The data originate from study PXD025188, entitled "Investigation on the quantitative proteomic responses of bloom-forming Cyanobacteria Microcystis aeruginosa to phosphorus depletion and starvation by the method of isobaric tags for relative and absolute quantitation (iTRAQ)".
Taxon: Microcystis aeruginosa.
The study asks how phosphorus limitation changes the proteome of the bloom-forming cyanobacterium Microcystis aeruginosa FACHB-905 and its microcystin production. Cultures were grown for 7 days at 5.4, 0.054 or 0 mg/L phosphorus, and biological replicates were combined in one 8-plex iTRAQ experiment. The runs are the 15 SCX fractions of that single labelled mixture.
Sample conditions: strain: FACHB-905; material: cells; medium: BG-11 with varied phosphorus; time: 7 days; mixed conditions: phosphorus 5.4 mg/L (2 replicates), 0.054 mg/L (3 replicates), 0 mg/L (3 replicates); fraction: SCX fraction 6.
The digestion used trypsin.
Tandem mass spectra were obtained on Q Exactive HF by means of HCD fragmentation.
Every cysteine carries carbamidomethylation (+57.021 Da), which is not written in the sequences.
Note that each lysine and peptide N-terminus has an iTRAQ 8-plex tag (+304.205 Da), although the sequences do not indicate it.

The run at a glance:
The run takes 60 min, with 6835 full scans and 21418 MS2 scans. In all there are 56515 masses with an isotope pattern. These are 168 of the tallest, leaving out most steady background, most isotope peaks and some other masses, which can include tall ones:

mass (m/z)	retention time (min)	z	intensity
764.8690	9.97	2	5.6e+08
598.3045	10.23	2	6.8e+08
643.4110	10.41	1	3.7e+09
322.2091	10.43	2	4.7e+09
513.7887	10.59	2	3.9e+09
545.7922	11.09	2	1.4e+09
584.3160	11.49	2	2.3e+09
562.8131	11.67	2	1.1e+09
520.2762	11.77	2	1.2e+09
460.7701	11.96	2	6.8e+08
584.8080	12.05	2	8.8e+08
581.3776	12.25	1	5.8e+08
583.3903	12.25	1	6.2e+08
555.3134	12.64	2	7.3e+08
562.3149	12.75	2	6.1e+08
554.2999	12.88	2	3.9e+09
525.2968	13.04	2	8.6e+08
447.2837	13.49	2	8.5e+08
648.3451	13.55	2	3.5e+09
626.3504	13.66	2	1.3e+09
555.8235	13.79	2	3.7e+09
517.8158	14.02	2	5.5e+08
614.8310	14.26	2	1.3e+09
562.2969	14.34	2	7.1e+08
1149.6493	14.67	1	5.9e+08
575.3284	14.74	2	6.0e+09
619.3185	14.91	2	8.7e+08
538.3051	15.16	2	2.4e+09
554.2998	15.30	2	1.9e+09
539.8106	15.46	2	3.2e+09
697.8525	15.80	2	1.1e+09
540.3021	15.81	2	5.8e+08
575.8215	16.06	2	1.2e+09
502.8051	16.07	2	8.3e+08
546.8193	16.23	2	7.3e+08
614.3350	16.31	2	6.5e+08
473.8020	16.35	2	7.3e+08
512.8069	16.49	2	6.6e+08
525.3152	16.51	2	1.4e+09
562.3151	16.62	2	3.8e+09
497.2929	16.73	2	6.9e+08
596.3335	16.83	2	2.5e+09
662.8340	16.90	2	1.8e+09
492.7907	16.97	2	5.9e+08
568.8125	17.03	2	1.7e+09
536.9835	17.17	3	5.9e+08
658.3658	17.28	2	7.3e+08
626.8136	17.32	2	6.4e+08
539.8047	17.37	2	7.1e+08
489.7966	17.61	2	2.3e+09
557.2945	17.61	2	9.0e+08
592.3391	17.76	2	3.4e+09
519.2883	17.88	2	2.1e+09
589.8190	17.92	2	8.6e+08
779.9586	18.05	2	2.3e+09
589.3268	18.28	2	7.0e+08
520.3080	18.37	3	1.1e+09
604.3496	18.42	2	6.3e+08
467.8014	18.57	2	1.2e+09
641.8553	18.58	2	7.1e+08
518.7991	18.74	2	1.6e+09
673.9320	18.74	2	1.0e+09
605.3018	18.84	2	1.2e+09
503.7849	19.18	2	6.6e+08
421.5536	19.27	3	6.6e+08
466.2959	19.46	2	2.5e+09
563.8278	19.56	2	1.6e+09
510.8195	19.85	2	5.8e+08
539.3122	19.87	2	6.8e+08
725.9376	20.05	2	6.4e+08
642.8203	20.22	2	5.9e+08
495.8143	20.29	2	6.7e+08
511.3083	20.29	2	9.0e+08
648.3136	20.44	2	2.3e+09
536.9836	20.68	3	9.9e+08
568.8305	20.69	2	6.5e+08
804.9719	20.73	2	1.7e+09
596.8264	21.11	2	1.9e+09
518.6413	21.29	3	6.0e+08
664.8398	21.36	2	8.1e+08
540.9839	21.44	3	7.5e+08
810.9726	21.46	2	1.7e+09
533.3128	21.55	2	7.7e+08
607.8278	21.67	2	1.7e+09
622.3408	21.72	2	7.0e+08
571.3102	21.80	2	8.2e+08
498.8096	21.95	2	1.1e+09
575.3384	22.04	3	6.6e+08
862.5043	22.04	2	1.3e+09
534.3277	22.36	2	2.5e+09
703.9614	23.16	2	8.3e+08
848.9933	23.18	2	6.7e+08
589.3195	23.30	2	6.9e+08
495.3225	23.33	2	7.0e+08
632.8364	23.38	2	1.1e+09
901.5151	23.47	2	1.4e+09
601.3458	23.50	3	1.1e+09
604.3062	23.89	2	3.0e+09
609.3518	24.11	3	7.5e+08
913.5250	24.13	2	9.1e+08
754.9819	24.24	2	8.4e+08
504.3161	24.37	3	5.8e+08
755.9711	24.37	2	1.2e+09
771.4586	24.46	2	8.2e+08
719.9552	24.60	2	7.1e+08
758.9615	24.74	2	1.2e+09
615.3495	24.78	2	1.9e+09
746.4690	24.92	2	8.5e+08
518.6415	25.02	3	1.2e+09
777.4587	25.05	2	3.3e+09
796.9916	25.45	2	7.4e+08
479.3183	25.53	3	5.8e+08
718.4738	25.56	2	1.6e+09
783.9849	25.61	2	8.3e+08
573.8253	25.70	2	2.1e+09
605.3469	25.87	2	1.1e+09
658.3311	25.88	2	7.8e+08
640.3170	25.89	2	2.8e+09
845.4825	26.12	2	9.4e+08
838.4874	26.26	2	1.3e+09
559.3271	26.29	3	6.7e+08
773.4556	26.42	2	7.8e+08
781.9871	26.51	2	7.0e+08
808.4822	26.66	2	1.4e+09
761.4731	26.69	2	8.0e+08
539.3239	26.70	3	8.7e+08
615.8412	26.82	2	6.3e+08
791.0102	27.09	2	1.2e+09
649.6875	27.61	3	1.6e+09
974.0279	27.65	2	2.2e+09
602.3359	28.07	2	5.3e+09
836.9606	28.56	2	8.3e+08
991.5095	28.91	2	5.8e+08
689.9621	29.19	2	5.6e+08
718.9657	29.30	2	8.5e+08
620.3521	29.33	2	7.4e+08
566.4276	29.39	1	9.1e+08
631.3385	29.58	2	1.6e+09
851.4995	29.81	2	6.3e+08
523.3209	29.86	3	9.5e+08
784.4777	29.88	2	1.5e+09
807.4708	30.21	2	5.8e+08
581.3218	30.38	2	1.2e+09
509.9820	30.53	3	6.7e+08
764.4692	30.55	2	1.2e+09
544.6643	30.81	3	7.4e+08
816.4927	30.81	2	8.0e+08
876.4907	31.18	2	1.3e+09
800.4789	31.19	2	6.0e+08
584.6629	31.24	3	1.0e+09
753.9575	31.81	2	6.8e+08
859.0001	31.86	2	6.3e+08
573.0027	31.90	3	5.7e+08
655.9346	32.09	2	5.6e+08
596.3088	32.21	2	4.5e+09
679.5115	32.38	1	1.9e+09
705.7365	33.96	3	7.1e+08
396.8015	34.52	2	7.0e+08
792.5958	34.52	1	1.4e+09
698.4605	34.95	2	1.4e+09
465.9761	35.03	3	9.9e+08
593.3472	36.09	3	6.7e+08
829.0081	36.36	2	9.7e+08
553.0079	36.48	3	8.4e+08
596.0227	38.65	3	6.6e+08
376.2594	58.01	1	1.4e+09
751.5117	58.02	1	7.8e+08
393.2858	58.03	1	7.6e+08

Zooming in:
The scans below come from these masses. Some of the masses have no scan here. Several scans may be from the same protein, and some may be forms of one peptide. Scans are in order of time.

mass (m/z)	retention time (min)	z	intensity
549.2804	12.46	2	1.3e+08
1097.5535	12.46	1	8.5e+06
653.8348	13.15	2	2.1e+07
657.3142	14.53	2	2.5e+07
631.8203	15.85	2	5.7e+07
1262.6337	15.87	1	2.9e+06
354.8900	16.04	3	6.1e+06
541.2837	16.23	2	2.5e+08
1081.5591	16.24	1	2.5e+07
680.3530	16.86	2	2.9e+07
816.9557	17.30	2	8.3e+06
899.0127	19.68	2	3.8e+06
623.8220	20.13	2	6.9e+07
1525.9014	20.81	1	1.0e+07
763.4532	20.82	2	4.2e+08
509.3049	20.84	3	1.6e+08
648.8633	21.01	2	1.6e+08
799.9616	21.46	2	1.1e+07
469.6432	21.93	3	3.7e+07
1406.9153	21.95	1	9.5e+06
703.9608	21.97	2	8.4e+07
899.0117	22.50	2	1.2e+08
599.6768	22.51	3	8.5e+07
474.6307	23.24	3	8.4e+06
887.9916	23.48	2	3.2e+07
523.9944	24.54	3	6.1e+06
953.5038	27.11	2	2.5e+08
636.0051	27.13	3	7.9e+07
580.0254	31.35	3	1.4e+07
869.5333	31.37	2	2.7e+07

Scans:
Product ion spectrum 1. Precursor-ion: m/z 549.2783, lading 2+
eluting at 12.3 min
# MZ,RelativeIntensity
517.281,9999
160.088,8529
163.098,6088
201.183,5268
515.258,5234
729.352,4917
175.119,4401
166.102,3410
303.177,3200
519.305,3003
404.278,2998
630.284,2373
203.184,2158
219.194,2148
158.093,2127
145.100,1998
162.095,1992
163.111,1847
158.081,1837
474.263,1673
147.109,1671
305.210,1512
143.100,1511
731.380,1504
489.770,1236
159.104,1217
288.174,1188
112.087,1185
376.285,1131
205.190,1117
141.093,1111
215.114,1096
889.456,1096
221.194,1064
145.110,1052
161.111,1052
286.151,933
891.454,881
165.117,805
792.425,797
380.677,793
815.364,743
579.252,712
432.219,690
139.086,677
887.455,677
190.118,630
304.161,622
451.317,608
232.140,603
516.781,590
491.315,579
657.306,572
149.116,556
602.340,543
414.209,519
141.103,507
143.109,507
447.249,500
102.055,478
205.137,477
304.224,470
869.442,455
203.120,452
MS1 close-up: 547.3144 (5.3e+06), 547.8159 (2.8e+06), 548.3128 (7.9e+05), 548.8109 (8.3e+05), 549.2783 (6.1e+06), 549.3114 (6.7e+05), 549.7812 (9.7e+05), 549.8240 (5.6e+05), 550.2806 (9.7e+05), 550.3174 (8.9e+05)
Hits: {"VDM[Oxidation]EAGR": "99%"}
Labelled peaks:
175.119 → y1 +R
232.140 → y2 +G
303.177 → y3 +A
432.219 → y4 +E
579.252 → y5 +M[Oxidation]
404.278 → b1 +V
519.305 → b2 +D
158.093 → y1-17
215.114 → y2-17
286.151 → y3-17
414.209 → y4-18
515.258 → y5-64
630.284 → y6-64
602.340 → b3-64
376.285 → a1
491.315 → a2
517.281 → precursor-64^2+
102.055 → immonium E
112.087 → immonium R-17
305.210 → intact tag

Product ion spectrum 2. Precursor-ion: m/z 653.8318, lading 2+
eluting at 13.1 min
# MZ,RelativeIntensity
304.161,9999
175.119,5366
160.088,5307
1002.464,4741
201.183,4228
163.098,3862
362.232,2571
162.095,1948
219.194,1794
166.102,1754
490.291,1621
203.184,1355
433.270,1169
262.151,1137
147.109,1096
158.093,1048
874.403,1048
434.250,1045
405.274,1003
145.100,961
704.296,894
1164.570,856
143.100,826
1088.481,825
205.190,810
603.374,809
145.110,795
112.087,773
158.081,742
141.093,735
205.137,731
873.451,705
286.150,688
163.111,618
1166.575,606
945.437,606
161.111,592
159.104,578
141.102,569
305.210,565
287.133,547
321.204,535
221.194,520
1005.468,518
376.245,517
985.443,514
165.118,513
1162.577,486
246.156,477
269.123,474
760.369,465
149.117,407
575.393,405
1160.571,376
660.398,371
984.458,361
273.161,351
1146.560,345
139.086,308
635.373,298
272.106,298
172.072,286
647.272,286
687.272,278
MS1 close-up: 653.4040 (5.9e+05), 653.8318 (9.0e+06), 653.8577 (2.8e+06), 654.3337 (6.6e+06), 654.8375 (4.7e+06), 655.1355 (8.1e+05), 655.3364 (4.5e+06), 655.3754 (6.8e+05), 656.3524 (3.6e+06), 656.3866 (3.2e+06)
Hits: {"GAGLGGGNDER": "60%", "GAGIGGGNDER": "40%"}
Labelled peaks (best match):
175.119 → y1 +R
304.161 → y2 +E
647.272 → y6
704.296 → y7 +G
874.403 → y9 +GL
945.437 → y10 +A
362.232 → b1 +G
433.270 → b2 +A
490.291 → b3 +G
603.374 → b4 +L
660.398 → b5 +G
158.093 → y1-17
286.150 → y2-18
287.133 → y2-17
687.272 → y7-17
405.274 → a2
172.072 → internal-GGG
112.087 → immonium R-17
305.210 → intact tag

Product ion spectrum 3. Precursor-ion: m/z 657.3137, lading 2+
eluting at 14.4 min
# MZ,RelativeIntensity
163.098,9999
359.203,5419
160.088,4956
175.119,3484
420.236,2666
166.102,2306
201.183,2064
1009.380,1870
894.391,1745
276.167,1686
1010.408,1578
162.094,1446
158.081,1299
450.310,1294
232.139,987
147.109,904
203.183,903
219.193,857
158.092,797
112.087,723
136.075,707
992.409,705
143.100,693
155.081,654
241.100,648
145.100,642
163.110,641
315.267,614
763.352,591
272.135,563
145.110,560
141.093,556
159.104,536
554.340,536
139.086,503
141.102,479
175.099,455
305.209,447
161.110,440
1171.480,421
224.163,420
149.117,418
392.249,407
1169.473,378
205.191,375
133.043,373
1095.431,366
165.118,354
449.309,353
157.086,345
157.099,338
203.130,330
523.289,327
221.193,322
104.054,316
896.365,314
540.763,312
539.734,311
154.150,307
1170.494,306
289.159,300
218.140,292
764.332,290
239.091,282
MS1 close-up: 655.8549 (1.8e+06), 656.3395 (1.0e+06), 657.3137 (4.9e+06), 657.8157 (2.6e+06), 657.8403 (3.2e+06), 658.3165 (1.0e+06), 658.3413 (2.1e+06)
Hits: {"DMGGTCVNR": "95%"}
Labelled peaks:
175.119 → y1 +R
289.159 → y2 +N
763.352 → y7
894.391 → y8 +M
420.236 → b1 +D
158.092 → y1-17
272.135 → y2-17
392.249 → a1
523.289 → a2
104.054 → immonium M
112.087 → immonium R-17
133.043 → immonium C(cam)

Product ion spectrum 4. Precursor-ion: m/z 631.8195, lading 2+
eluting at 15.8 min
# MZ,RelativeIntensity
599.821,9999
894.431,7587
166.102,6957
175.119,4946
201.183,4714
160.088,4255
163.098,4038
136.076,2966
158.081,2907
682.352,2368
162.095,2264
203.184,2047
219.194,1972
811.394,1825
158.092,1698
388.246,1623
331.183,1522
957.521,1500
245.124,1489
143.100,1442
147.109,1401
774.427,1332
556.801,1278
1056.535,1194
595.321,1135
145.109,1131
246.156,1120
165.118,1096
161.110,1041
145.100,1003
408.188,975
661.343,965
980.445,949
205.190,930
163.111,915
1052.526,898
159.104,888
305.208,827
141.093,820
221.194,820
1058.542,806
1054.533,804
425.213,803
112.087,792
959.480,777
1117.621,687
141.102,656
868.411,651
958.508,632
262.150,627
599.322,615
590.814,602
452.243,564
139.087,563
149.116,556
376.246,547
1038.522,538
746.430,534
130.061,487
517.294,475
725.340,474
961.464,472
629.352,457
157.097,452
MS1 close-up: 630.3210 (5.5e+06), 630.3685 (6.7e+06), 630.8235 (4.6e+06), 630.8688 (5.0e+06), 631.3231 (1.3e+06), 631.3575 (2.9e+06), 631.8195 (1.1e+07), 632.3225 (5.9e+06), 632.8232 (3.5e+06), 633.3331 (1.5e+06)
Hits: {"M[Oxidation]ESGLYSR": "99%"}
Labelled peaks:
175.119 → y1 +R
262.150 → y2 +S
425.213 → y3 +Y
595.321 → y5 +GL
682.352 → y6 +S
811.394 → y7 +E
452.243 → b1 +M[Oxidation]
725.340 → b4 +ESG
158.092 → y1-17
245.124 → y2-17
408.188 → y3-17
517.294 → b2-64
661.343 → b4-64
774.427 → b5-64
599.821 → precursor-64^2+
112.087 → immonium R-17
136.076 → immonium Y

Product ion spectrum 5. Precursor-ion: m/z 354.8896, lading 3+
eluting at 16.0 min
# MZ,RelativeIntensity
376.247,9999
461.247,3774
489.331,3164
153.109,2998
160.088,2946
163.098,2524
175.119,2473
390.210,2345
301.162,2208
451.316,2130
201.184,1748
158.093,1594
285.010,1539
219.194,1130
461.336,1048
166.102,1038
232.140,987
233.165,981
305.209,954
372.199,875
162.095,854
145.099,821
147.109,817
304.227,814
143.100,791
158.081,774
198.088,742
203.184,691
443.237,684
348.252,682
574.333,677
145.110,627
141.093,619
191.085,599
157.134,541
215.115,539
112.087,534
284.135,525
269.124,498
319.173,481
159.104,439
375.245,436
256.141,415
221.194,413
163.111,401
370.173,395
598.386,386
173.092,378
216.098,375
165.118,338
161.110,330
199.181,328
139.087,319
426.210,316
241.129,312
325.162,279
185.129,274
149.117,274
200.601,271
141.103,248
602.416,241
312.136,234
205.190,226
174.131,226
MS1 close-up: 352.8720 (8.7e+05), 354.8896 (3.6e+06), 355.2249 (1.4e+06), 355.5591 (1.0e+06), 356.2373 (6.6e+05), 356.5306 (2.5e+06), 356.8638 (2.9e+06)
Hits: {"ALLAASGR": "99%"}
Labelled peaks:
175.119 → y1 +R
232.140 → y2 +G
319.173 → y3 +S
160.088 → y3^2+
390.210 → y4 +A
461.247 → y5 +A
574.333 → y6 +L
376.247 → b1 +A
489.331 → b2 +L
602.416 → b3 +L
158.093 → y1-17
215.115 → y2-17
301.162 → y3-18
372.199 → y4-18
443.237 → y5-18
348.252 → a1
461.336 → a2
157.134 → internal-LA-28
185.129 → internal-LA
198.088 → internal-ASG-18
216.098 → internal-ASG
112.087 → immonium R-17

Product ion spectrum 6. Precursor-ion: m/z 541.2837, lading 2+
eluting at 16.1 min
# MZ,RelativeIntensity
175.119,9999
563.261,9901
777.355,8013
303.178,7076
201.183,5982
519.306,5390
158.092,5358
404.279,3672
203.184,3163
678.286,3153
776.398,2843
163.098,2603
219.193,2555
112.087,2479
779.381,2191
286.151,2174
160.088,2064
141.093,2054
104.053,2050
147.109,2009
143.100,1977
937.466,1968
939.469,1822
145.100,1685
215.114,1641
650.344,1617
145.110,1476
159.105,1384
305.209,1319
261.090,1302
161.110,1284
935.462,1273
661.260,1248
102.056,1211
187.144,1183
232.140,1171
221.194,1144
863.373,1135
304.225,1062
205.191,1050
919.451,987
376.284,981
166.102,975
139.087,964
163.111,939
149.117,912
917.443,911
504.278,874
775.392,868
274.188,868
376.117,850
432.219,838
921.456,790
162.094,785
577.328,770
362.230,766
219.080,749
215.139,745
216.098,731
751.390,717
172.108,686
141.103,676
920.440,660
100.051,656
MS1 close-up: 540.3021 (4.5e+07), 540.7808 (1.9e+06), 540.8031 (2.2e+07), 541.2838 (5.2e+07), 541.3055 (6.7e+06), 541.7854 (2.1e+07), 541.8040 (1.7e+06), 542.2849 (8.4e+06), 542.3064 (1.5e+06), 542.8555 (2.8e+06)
Against scan 1, this peptide measures about 15.99 Da lighter. Shared peaks include scan 1's b1, b2, y1, y2, y3 and y4. Moved by the same mass: scan 1's y5 to 563.261.
Hits: {"VDMEAGR": "99%"}
Labelled peaks:
175.119 → y1 +R
232.140 → y2 +G
303.178 → y3 +A
432.219 → y4 +E
563.261 → y5 +M
678.286 → y6 +D
404.279 → b1 +V
519.306 → b2 +D
650.344 → b3 +M
779.381 → b4 +E
158.092 → y1-17
215.114 → y2-17
286.151 → y3-17
661.260 → y6-17
376.284 → a1
751.390 → a4
261.090 → internal-ME
376.117 → internal-DME
102.056 → immonium E
104.053 → immonium M
112.087 → immonium R-17

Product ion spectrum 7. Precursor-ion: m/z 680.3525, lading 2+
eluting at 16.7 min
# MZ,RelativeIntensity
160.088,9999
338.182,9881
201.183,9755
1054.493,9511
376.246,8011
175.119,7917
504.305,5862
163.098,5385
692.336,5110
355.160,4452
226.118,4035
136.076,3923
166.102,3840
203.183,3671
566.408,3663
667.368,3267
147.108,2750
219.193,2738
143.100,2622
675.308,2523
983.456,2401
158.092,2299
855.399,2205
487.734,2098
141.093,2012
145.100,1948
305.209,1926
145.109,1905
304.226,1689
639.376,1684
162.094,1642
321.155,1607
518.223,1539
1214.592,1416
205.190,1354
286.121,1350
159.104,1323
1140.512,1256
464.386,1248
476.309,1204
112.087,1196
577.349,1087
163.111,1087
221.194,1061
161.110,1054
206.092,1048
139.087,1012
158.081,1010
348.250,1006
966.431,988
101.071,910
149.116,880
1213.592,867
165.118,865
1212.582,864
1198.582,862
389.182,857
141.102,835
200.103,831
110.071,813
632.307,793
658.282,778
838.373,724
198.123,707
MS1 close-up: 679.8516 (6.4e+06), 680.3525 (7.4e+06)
Hits: {"AQYPQEYR as its M+1 isotope": "98%"}
Labelled peaks:
175.119 → y1 +R
338.182 → y2 +Y
692.336 → y5 +PQE
855.399 → y6 +Y
983.456 → y7 +Q
376.246 → b1 +A
504.305 → b2 +Q
667.368 → b3 +Y
158.092 → y1-17
321.155 → y2-17
675.308 → y5-17
838.373 → y6-17
966.431 → y7-17
348.250 → a1
476.309 → a2
639.376 → a3
355.160 → internal-PQE
389.182 → internal-QYP
518.223 → internal-YPQE
101.071 → immonium Q
112.087 → immonium R-17
136.076 → immonium Y

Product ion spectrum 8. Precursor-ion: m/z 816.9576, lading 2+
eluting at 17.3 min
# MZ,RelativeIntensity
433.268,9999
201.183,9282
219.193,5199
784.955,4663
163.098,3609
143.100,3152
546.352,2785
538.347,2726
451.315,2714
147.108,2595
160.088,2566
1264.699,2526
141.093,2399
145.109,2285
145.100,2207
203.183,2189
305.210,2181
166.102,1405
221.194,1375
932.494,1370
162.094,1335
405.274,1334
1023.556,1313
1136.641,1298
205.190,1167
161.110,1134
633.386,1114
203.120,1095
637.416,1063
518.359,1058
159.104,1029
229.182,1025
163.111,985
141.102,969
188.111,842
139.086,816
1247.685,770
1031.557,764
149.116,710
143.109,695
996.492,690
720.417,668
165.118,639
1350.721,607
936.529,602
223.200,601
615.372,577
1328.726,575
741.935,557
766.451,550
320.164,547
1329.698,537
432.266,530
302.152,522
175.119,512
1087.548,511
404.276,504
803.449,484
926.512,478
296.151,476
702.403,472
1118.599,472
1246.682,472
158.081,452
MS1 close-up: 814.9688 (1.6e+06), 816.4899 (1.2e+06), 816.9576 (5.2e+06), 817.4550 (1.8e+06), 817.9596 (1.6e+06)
Hits: {"QISSM[Oxidation]EVSK": "99%"}
Labelled peaks:
451.315 → y1 +K
538.347 → y2 +S
637.416 → y3 +V
766.451 → y4 +E
1087.548 → y7 +SSM[Oxidation]
433.268 → b1 +Q
546.352 → b2 +I
633.386 → b3 +S
720.417 → b4 +S
996.492 → b6 +M[Oxidation]E
936.529 → y6-64
1023.556 → y7-64
1136.641 → y8-64
615.372 → b3-18
702.403 → b4-18
803.449 → b5-64
932.494 → b6-64
1031.557 → b7-64
1118.599 → b8-64
405.274 → a1
518.359 → a2
784.955 → precursor-64^2+
305.210 → intact tag

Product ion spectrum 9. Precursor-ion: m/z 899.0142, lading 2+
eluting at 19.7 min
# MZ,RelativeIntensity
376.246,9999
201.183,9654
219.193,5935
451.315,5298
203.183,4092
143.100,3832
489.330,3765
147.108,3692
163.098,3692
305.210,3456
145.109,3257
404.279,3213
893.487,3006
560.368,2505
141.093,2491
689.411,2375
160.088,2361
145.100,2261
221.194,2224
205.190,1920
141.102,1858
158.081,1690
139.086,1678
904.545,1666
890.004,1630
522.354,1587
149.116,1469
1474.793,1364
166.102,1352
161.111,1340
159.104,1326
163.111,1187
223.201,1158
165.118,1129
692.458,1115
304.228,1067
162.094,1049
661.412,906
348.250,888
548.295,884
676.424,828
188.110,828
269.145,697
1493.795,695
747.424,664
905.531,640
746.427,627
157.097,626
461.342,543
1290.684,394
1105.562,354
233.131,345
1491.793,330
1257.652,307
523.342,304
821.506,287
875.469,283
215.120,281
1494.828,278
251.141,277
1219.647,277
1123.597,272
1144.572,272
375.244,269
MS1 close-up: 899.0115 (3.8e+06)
Hits: {"ALAEGETEGIAK": "99%"}
Labelled peaks:
451.315 → y1 +K
522.354 → y2 +A
692.458 → y4 +GI
821.506 → y5 +E
376.246 → b1 +A
489.330 → b2 +L
560.368 → b3 +A
689.411 → b4 +E
746.427 → b5 +G
875.469 → b6 +E
1105.562 → b8 +TE
904.545 → y6-18
905.531 → y6-17
1219.647 → y9-18
1290.684 → y10-18
1144.572 → b9-18
1257.652 → b10-18
348.250 → a1
461.342 → a2
661.412 → a4
890.004 → precursor-18^2+
305.210 → intact tag

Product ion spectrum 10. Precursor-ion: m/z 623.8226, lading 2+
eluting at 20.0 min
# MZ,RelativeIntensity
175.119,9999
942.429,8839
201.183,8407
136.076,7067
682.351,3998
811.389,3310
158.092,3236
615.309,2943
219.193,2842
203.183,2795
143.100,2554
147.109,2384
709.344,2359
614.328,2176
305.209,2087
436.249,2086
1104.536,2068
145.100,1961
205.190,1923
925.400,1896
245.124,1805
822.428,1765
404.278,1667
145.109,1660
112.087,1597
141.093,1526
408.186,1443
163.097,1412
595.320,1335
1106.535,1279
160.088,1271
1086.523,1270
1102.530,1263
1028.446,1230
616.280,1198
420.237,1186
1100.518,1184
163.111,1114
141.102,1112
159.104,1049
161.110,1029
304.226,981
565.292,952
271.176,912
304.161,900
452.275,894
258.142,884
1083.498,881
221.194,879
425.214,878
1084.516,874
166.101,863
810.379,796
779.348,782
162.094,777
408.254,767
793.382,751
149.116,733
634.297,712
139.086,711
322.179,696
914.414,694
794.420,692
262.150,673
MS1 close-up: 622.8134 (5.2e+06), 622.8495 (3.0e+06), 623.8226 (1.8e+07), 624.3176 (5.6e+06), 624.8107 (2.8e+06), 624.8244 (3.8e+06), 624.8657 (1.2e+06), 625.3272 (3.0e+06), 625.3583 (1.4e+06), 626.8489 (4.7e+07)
Compared with scan 4, the neutral mass is about 15.99 Da lighter. The peaks in common include scan 4's y1, y2, y3, y5, y6 and y7. Shifted by that mass: that scan's b1 to 436.249, b4 to 709.344.
Hits: {"MESGLYSR": "99%"}
Labelled peaks:
175.119 → y1 +R
262.150 → y2 +S
425.214 → y3 +Y
595.320 → y5 +GL
682.351 → y6 +S
811.389 → y7 +E
436.249 → b1 +M
565.292 → b2 +E
709.344 → b4 +SG
822.428 → b5 +L
158.092 → y1-17
245.124 → y2-17
408.186 → y3-17
793.382 → y7-18
408.254 → a1
615.309 → precursor-17^2+
258.142 → internal-SGL
112.087 → immonium R-17
136.076 → immonium Y
305.209 → intact tag

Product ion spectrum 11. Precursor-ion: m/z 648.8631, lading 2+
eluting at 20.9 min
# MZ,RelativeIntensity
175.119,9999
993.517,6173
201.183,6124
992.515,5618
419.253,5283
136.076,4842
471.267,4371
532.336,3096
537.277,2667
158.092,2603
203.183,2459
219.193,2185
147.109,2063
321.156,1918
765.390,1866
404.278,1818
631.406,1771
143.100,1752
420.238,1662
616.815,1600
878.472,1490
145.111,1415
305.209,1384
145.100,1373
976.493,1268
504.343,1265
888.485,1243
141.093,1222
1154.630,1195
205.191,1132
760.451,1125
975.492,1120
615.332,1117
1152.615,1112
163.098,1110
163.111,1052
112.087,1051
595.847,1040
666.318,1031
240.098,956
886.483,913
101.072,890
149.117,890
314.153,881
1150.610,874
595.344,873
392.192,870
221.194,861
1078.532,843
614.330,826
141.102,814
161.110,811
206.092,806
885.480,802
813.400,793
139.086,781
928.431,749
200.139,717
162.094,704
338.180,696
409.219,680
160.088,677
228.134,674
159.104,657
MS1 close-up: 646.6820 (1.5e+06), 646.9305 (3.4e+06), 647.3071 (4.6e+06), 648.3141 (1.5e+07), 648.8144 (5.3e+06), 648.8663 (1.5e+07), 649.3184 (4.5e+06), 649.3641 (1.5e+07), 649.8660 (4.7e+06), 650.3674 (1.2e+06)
Hits: {"NLVEQAYR": "98%"}
Labelled peaks:
175.119 → y1 +R
338.180 → y2 +Y
409.219 → y3 +A
537.277 → y4 +Q
666.318 → y5 +E
765.390 → y6 +V
878.472 → y7 +L
419.253 → b1 +N
532.336 → b2 +L
631.406 → b3 +V
760.451 → b4 +E
158.092 → y1-17
321.156 → y2-17
392.192 → y3-17
504.343 → a2
101.072 → immonium Q
112.087 → immonium R-17
136.076 → immonium Y

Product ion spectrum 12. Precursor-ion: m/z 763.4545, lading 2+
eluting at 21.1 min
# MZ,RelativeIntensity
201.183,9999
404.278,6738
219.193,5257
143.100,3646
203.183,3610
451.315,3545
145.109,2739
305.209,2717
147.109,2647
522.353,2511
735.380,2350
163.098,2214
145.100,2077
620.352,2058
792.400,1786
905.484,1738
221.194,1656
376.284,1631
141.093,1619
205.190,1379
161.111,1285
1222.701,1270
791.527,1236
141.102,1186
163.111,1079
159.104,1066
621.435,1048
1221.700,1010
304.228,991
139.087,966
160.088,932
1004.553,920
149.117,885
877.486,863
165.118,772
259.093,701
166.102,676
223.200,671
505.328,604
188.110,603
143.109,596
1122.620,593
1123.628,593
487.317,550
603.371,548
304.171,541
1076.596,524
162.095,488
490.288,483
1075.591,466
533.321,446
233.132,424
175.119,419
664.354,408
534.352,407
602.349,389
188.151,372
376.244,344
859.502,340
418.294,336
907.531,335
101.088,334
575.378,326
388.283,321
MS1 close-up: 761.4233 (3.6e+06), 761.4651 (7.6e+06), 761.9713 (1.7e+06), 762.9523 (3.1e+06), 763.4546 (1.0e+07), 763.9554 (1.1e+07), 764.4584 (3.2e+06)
Hits: {"VTDN[Deamidated]GIVAK": "99%"}
Labelled peaks:
451.315 → y1 +K
522.353 → y2 +A
791.527 → y5 +GIV
1122.620 → y8 +TDN[Deamidated]
404.278 → b1 +V
505.328 → b2 +T
620.352 → b3 +D
735.380 → b4 +N[Deamidated]
792.400 → b5 +G
905.484 → b6 +I
1004.553 → b7 +V
1075.591 → b8 +A
487.317 → b2-18
376.284 → a1
877.486 → a6
305.209 → intact tag
1076.596 → b8 M+1
1123.628 → y8 M+1

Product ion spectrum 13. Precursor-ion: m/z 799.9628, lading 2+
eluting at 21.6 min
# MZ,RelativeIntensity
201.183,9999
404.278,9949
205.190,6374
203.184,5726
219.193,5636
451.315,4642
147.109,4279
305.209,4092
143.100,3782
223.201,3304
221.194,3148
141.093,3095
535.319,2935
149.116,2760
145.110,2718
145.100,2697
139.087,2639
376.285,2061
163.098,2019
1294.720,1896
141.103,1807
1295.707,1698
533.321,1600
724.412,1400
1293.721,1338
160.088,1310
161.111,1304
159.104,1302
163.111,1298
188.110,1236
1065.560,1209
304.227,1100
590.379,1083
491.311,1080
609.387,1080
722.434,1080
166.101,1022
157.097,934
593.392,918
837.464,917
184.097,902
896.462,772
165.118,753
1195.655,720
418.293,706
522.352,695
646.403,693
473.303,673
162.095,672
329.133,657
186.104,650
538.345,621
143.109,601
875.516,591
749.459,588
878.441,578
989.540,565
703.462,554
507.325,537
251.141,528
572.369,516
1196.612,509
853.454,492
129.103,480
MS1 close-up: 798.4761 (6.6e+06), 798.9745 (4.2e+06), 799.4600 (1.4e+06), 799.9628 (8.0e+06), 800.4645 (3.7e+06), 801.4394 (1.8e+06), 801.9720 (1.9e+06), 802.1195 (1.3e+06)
Hits: {"VSVIGDSGEK": "99%"}
Labelled peaks:
451.315 → y1 +K
724.412 → y4 +SGE
896.462 → y6 +GD
1195.655 → y9 +SVI
404.278 → b1 +V
491.311 → b2 +S
590.379 → b3 +V
703.462 → b4 +I
875.516 → b6 +GD
878.441 → y6-18
473.303 → b2-18
572.369 → b3-18
376.285 → a1
305.209 → intact tag

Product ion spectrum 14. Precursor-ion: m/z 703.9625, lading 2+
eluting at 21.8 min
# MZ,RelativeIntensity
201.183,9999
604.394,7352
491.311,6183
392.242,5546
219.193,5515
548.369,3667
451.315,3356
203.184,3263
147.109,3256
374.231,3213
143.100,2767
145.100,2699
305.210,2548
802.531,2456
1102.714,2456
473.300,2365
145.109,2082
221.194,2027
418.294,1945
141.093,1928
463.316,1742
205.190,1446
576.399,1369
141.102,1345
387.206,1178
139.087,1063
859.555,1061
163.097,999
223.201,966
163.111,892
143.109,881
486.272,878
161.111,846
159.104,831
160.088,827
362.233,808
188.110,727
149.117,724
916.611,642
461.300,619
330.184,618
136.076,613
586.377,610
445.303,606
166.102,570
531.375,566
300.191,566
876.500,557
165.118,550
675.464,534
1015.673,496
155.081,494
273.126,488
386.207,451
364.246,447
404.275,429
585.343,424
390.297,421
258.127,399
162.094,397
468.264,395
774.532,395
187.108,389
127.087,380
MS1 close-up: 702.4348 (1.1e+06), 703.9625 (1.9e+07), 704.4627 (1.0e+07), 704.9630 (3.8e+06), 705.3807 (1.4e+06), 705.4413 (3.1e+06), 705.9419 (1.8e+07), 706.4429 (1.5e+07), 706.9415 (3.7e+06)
Hits: {"SVIVVGPK": "95%"}
Labelled peaks:
451.315 → y1 +K
548.369 → y2 +P
916.611 → y6
1015.673 → y7 +V
392.242 → b1 +S
491.311 → b2 +V
604.394 → b3 +I
802.531 → b5 +VV
859.555 → b6 +G
473.300 → b2-18
586.377 → b3-18
364.246 → a1
463.316 → a2
576.399 → a3
774.532 → a5
305.210 → intact tag

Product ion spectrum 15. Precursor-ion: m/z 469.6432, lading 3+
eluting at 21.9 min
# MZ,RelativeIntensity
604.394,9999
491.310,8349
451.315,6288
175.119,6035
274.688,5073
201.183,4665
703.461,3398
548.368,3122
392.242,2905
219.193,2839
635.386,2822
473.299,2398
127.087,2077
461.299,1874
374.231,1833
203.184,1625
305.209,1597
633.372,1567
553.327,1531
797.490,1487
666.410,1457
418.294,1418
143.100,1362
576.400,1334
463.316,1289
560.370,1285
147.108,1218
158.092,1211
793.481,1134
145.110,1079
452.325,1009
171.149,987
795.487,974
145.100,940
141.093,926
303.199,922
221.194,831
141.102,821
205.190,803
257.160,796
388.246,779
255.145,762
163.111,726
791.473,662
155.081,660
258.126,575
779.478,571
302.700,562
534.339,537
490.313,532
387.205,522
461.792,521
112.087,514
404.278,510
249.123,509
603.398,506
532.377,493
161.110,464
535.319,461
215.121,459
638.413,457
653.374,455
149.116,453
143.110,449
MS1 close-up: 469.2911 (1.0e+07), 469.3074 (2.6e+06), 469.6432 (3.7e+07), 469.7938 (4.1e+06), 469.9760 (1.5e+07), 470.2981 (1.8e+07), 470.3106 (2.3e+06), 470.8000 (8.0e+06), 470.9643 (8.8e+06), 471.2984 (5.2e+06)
Same neutral mass as scan 14, in a different charge state and at about the same time. Recurring here: scan 14's b1, b2, b3, y1 and y2.
Hits: {"SVIVVGPK": "99%"}
Labelled peaks:
451.315 → y1 +K
548.368 → y2 +P
274.688 → y2^2+
303.199 → y3^2+ +G
392.242 → b1 +S
491.310 → b2 +V
604.394 → b3 +I
703.461 → b4 +V
473.299 → b2-18
463.316 → a2
576.400 → a3
127.087 → internal-GP-28
155.081 → internal-GP
305.209 → intact tag

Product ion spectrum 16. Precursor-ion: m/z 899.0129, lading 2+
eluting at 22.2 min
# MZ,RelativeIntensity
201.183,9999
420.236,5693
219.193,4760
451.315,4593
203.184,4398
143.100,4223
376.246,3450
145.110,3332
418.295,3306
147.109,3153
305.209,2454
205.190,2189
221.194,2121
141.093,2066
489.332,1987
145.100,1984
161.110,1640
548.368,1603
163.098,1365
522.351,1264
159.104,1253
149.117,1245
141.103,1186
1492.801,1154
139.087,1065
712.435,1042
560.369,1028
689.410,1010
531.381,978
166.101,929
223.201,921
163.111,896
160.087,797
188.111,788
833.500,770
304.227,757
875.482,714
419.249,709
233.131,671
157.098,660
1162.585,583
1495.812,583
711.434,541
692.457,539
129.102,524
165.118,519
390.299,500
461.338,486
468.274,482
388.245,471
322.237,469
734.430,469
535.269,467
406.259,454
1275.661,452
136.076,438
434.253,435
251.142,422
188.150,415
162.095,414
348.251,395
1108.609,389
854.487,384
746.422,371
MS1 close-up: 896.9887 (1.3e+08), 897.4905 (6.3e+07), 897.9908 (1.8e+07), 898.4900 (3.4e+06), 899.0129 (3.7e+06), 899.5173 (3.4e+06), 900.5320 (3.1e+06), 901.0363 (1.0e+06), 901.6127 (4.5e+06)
The same precursor as scan 9, but 3 min later. The peaks in common include that scan's b2, b3, b4, b5, b6, y1, y2 and y4.
Hits: {"ALAEGETEGIAK": "99%"}
Labelled peaks:
451.315 → y1 +K
522.351 → y2 +A
692.457 → y4 +GI
1108.609 → y8
376.246 → b1 +A
489.332 → b2 +L
560.369 → b3 +A
689.410 → b4 +E
746.422 → b5 +G
875.482 → b6 +E
1162.585 → b9 +TEG
1275.661 → b10 +I
348.251 → a1
461.338 → a2
305.209 → intact tag

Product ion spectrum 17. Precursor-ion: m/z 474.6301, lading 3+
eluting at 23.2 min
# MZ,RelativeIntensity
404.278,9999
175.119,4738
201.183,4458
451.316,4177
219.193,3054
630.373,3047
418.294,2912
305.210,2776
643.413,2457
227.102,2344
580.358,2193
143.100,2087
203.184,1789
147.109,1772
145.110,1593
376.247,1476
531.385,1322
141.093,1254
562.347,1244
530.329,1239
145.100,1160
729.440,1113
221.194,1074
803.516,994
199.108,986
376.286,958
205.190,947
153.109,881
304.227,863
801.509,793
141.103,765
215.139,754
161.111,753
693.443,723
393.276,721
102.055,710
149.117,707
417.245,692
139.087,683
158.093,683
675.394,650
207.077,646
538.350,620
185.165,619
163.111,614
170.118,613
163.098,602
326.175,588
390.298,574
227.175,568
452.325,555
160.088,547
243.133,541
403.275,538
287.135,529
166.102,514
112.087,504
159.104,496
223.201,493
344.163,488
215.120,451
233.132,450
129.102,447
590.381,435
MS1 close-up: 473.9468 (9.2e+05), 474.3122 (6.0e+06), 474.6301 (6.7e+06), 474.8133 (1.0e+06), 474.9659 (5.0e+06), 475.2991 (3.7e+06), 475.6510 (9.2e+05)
Hits: {"VPEVIEK": "80%"}
Labelled peaks:
451.316 → y1 +K
580.358 → y2 +E
693.443 → y3 +I
404.278 → b1 +V
630.373 → b3 +PE
729.440 → b4 +V
562.347 → y2-18
376.286 → a1
102.055 → immonium E
305.210 → intact tag

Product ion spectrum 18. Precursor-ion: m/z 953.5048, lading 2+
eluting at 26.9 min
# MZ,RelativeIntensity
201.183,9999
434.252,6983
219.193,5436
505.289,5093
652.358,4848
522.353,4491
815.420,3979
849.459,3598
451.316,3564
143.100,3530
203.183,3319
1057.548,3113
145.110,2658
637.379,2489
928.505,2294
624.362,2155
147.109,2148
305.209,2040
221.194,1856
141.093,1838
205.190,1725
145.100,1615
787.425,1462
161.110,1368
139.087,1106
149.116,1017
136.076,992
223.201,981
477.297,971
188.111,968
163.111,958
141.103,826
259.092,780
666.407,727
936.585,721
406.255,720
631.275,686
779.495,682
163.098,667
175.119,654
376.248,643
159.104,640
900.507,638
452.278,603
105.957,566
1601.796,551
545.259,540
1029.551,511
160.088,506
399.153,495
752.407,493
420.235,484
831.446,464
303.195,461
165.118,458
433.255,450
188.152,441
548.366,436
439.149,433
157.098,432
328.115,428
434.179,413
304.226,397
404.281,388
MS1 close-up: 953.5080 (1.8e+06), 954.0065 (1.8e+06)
Hits: {"EAFYLEPDDAK": "99%"}
Labelled peaks:
451.316 → y1 +K
522.353 → y2 +A
637.379 → y3 +D
752.407 → y4 +D
849.459 → y5 +P
434.252 → b1 +E
505.289 → b2 +A
652.358 → b3 +F
815.420 → b4 +Y
928.505 → b5 +L
1057.548 → b6 +E
831.446 → y5-18
406.255 → a1
477.297 → a2
624.362 → a3
787.425 → a4
900.507 → a5
1029.551 → a6
328.115 → internal-PDD
136.076 → immonium Y
305.209 → intact tag

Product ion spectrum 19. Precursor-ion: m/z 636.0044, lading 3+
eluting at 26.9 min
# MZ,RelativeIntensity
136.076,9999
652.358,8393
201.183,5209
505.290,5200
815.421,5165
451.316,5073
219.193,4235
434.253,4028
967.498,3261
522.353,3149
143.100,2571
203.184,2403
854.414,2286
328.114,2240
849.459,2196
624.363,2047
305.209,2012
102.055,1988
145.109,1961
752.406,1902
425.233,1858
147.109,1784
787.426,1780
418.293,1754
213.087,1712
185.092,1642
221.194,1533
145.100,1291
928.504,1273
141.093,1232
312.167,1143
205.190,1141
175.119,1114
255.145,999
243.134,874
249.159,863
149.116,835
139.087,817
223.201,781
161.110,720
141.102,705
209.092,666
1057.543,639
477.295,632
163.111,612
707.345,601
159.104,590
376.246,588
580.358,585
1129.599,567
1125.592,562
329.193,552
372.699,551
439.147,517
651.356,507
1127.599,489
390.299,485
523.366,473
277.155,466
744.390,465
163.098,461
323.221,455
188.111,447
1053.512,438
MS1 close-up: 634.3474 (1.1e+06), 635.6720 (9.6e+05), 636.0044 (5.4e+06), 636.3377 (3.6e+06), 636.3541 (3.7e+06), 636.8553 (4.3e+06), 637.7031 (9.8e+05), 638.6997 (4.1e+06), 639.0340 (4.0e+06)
The same neutral mass as scan 18, at another charge and at about the same time. The peaks in common include scan 18's b3, b4, b5, b6, y1, y2, y4 and y5.
Hits: {"EAFYLEPDDAK": "99%"}
Labelled peaks:
451.316 → y1 +K
522.353 → y2 +A
752.406 → y4 +DD
849.459 → y5 +P
425.233 → y5^2+
434.253 → b1 +E
505.290 → b2 +A
652.358 → b3 +F
815.421 → b4 +Y
928.504 → b5 +L
1057.543 → b6 +E
477.295 → a2
624.363 → a3
787.426 → a4
185.092 → internal-PD-28
213.087 → internal-PD
243.134 → internal-LE
249.159 → internal-YL-28
277.155 → internal-YL
328.114 → internal-PDD
102.055 → immonium E
136.076 → immonium Y
305.209 → intact tag

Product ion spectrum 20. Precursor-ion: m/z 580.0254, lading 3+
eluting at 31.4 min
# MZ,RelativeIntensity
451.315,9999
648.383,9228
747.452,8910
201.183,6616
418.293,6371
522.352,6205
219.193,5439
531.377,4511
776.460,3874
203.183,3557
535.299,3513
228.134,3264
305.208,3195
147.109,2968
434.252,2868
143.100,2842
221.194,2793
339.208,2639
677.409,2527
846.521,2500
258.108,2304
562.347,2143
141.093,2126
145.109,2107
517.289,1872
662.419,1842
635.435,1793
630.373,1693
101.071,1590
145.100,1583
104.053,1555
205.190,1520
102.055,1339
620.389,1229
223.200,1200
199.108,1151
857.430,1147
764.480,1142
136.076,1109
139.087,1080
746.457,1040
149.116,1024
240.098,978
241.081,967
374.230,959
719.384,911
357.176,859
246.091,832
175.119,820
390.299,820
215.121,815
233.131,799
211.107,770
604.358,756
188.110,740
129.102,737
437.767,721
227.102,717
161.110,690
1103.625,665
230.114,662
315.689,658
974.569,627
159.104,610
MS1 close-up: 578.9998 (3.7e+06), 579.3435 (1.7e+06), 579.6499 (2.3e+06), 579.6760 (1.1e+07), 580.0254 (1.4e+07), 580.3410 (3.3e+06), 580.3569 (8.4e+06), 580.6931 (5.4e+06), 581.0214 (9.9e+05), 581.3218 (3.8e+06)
Hits: {"ETLVVQELAK": "90%"}
Labelled peaks:
451.315 → y1 +K
522.352 → y2 +A
635.435 → y3 +L
764.480 → y4 +E
434.252 → b1 +E
535.299 → b2 +T
648.383 → b3 +L
747.452 → b4 +V
846.521 → b5 +V
974.569 → b6 +Q
1103.625 → b7 +E
374.230 → y4-17^2+
437.767 → y5-18^2+
517.289 → b2-18
630.373 → b3-18
620.389 → a3
357.176 → internal-VQE
101.071 → immonium Q
102.055 → immonium E
305.208 → intact tag

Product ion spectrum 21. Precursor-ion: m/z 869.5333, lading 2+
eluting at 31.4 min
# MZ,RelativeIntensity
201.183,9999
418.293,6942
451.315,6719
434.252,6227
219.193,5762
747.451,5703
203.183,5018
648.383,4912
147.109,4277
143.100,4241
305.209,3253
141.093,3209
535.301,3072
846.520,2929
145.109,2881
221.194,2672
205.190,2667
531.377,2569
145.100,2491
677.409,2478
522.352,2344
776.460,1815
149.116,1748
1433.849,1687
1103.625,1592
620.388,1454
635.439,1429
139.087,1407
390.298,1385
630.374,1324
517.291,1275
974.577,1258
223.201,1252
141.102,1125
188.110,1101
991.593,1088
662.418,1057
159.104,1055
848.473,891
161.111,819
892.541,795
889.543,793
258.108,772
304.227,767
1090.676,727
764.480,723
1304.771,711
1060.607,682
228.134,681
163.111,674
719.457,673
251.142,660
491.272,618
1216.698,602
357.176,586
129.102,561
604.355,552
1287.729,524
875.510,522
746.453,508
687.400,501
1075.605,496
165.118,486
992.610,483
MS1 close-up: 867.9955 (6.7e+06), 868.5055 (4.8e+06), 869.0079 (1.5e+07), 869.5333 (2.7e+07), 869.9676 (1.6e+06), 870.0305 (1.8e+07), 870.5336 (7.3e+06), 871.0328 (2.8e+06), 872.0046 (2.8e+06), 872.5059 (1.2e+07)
Same neutral mass as scan 20, in a different charge state and at about the same time. Recurring here: that scan's b4, b5, b6, b7, y1, y2, y3 and y4.
Hits: {"ETLVVQELAK": "99%"}
Labelled peaks:
451.315 → y1 +K
522.352 → y2 +A
635.439 → y3 +L
764.480 → y4 +E
892.541 → y5 +Q
991.593 → y6 +V
1090.676 → y7 +V
434.252 → b1 +E
535.301 → b2 +T
648.383 → b3 +L
747.451 → b4 +V
846.520 → b5 +V
974.577 → b6 +Q
1103.625 → b7 +E
1216.698 → b8 +L
1287.729 → b9 +A
875.510 → y5-17
517.291 → b2-18
630.374 → b3-18
620.388 → a3
719.457 → a4
357.176 → internal-VQE
305.209 → intact tag

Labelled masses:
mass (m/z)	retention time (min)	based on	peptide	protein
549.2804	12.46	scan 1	VDM[Oxidation]EAGR	tig
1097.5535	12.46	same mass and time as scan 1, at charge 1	VDM[Oxidation]EAGR	tig
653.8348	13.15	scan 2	GAGLGGGNDER (I or L uncertain)	ftsH
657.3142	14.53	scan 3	DMGGTCVNR	Dihydrolipoyl dehydrogenase (B0JWY0)
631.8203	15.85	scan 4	M[Oxidation]ESGLYSR	ftsH
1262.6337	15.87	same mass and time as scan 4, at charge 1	M[Oxidation]ESGLYSR	ftsH
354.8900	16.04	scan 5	ALLAASGR	Dihydrolipoyl dehydrogenase (B0JWY0)
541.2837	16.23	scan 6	VDMEAGR	tig
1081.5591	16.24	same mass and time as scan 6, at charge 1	VDMEAGR	tig
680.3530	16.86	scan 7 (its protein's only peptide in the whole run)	AQYPQEYR as its M+1 isotope	Phosphoglycerate mutase (B0JPB0) (rests on one peptide)
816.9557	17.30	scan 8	QISSM[Oxidation]EVSK	Uncharacterized protein (B0JPM5)
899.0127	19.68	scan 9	ALAEGETEGIAK	Dihydrolipoyl dehydrogenase (B0JWY0)
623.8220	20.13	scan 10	MESGLYSR	ftsH
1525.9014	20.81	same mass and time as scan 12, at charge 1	VTDN[Deamidated]GIVAK	Uncharacterized protein (B0JPM5)
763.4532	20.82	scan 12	VTDN[Deamidated]GIVAK	Uncharacterized protein (B0JPM5)
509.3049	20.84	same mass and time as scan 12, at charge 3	VTDN[Deamidated]GIVAK	Uncharacterized protein (B0JPM5)
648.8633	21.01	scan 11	NLVEQAYR	ftsH
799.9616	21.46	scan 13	VSVIGDSGEK	Dihydrolipoyl dehydrogenase (B0JWY0)
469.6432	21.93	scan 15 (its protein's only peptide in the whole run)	SVIVVGPK	rpoC1 (rests on one peptide)
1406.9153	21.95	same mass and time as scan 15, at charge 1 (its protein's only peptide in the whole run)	SVIVVGPK	rpoC1 (rests on one peptide)
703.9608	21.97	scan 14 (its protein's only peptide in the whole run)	SVIVVGPK	rpoC1 (rests on one peptide)
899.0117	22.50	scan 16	ALAEGETEGIAK	Dihydrolipoyl dehydrogenase (B0JWY0)
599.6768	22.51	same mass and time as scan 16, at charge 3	ALAEGETEGIAK	Dihydrolipoyl dehydrogenase (B0JWY0)
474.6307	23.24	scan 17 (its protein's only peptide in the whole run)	VPEVIEK (uncertain)	fabH, if the peptide is right (rests on one peptide)
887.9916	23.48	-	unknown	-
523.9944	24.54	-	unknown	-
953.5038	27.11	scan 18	EAFYLEPDDAK	Uncharacterized protein (B0JPM5)
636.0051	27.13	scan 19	EAFYLEPDDAK	Uncharacterized protein (B0JPM5)
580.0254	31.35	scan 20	ETLVVQELAK	tig
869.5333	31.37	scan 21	ETLVVQELAK	tig

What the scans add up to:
- Scans 1, 6, 20 and 21: 2 peptides of Trigger factor (tig, B0JL93). These scans cover residues 197-203 and 364-373 of its 464 residues.
- Scans 2, 4, 10 and 11: 3 peptides of ATP-dependent zinc metalloprotease FtsH (ftsH, B0JN40). These scans cover residues 271-281, 465-472 and 564-571 of its 617 residues.
- Scans 3, 5, 9, 13 and 16: 4 peptides of Dihydrolipoyl dehydrogenase (MAE_50450, B0JWY0). These scans cover residues 47-55, 62-69, 135-144 and 409-420 of its 485 residues.
- Scans 8, 12, 18 and 19: 3 peptides of Uncharacterized protein (MAE_37770, B0JPM5). These scans cover residues 28-38 and 71-88 of its 125 residues.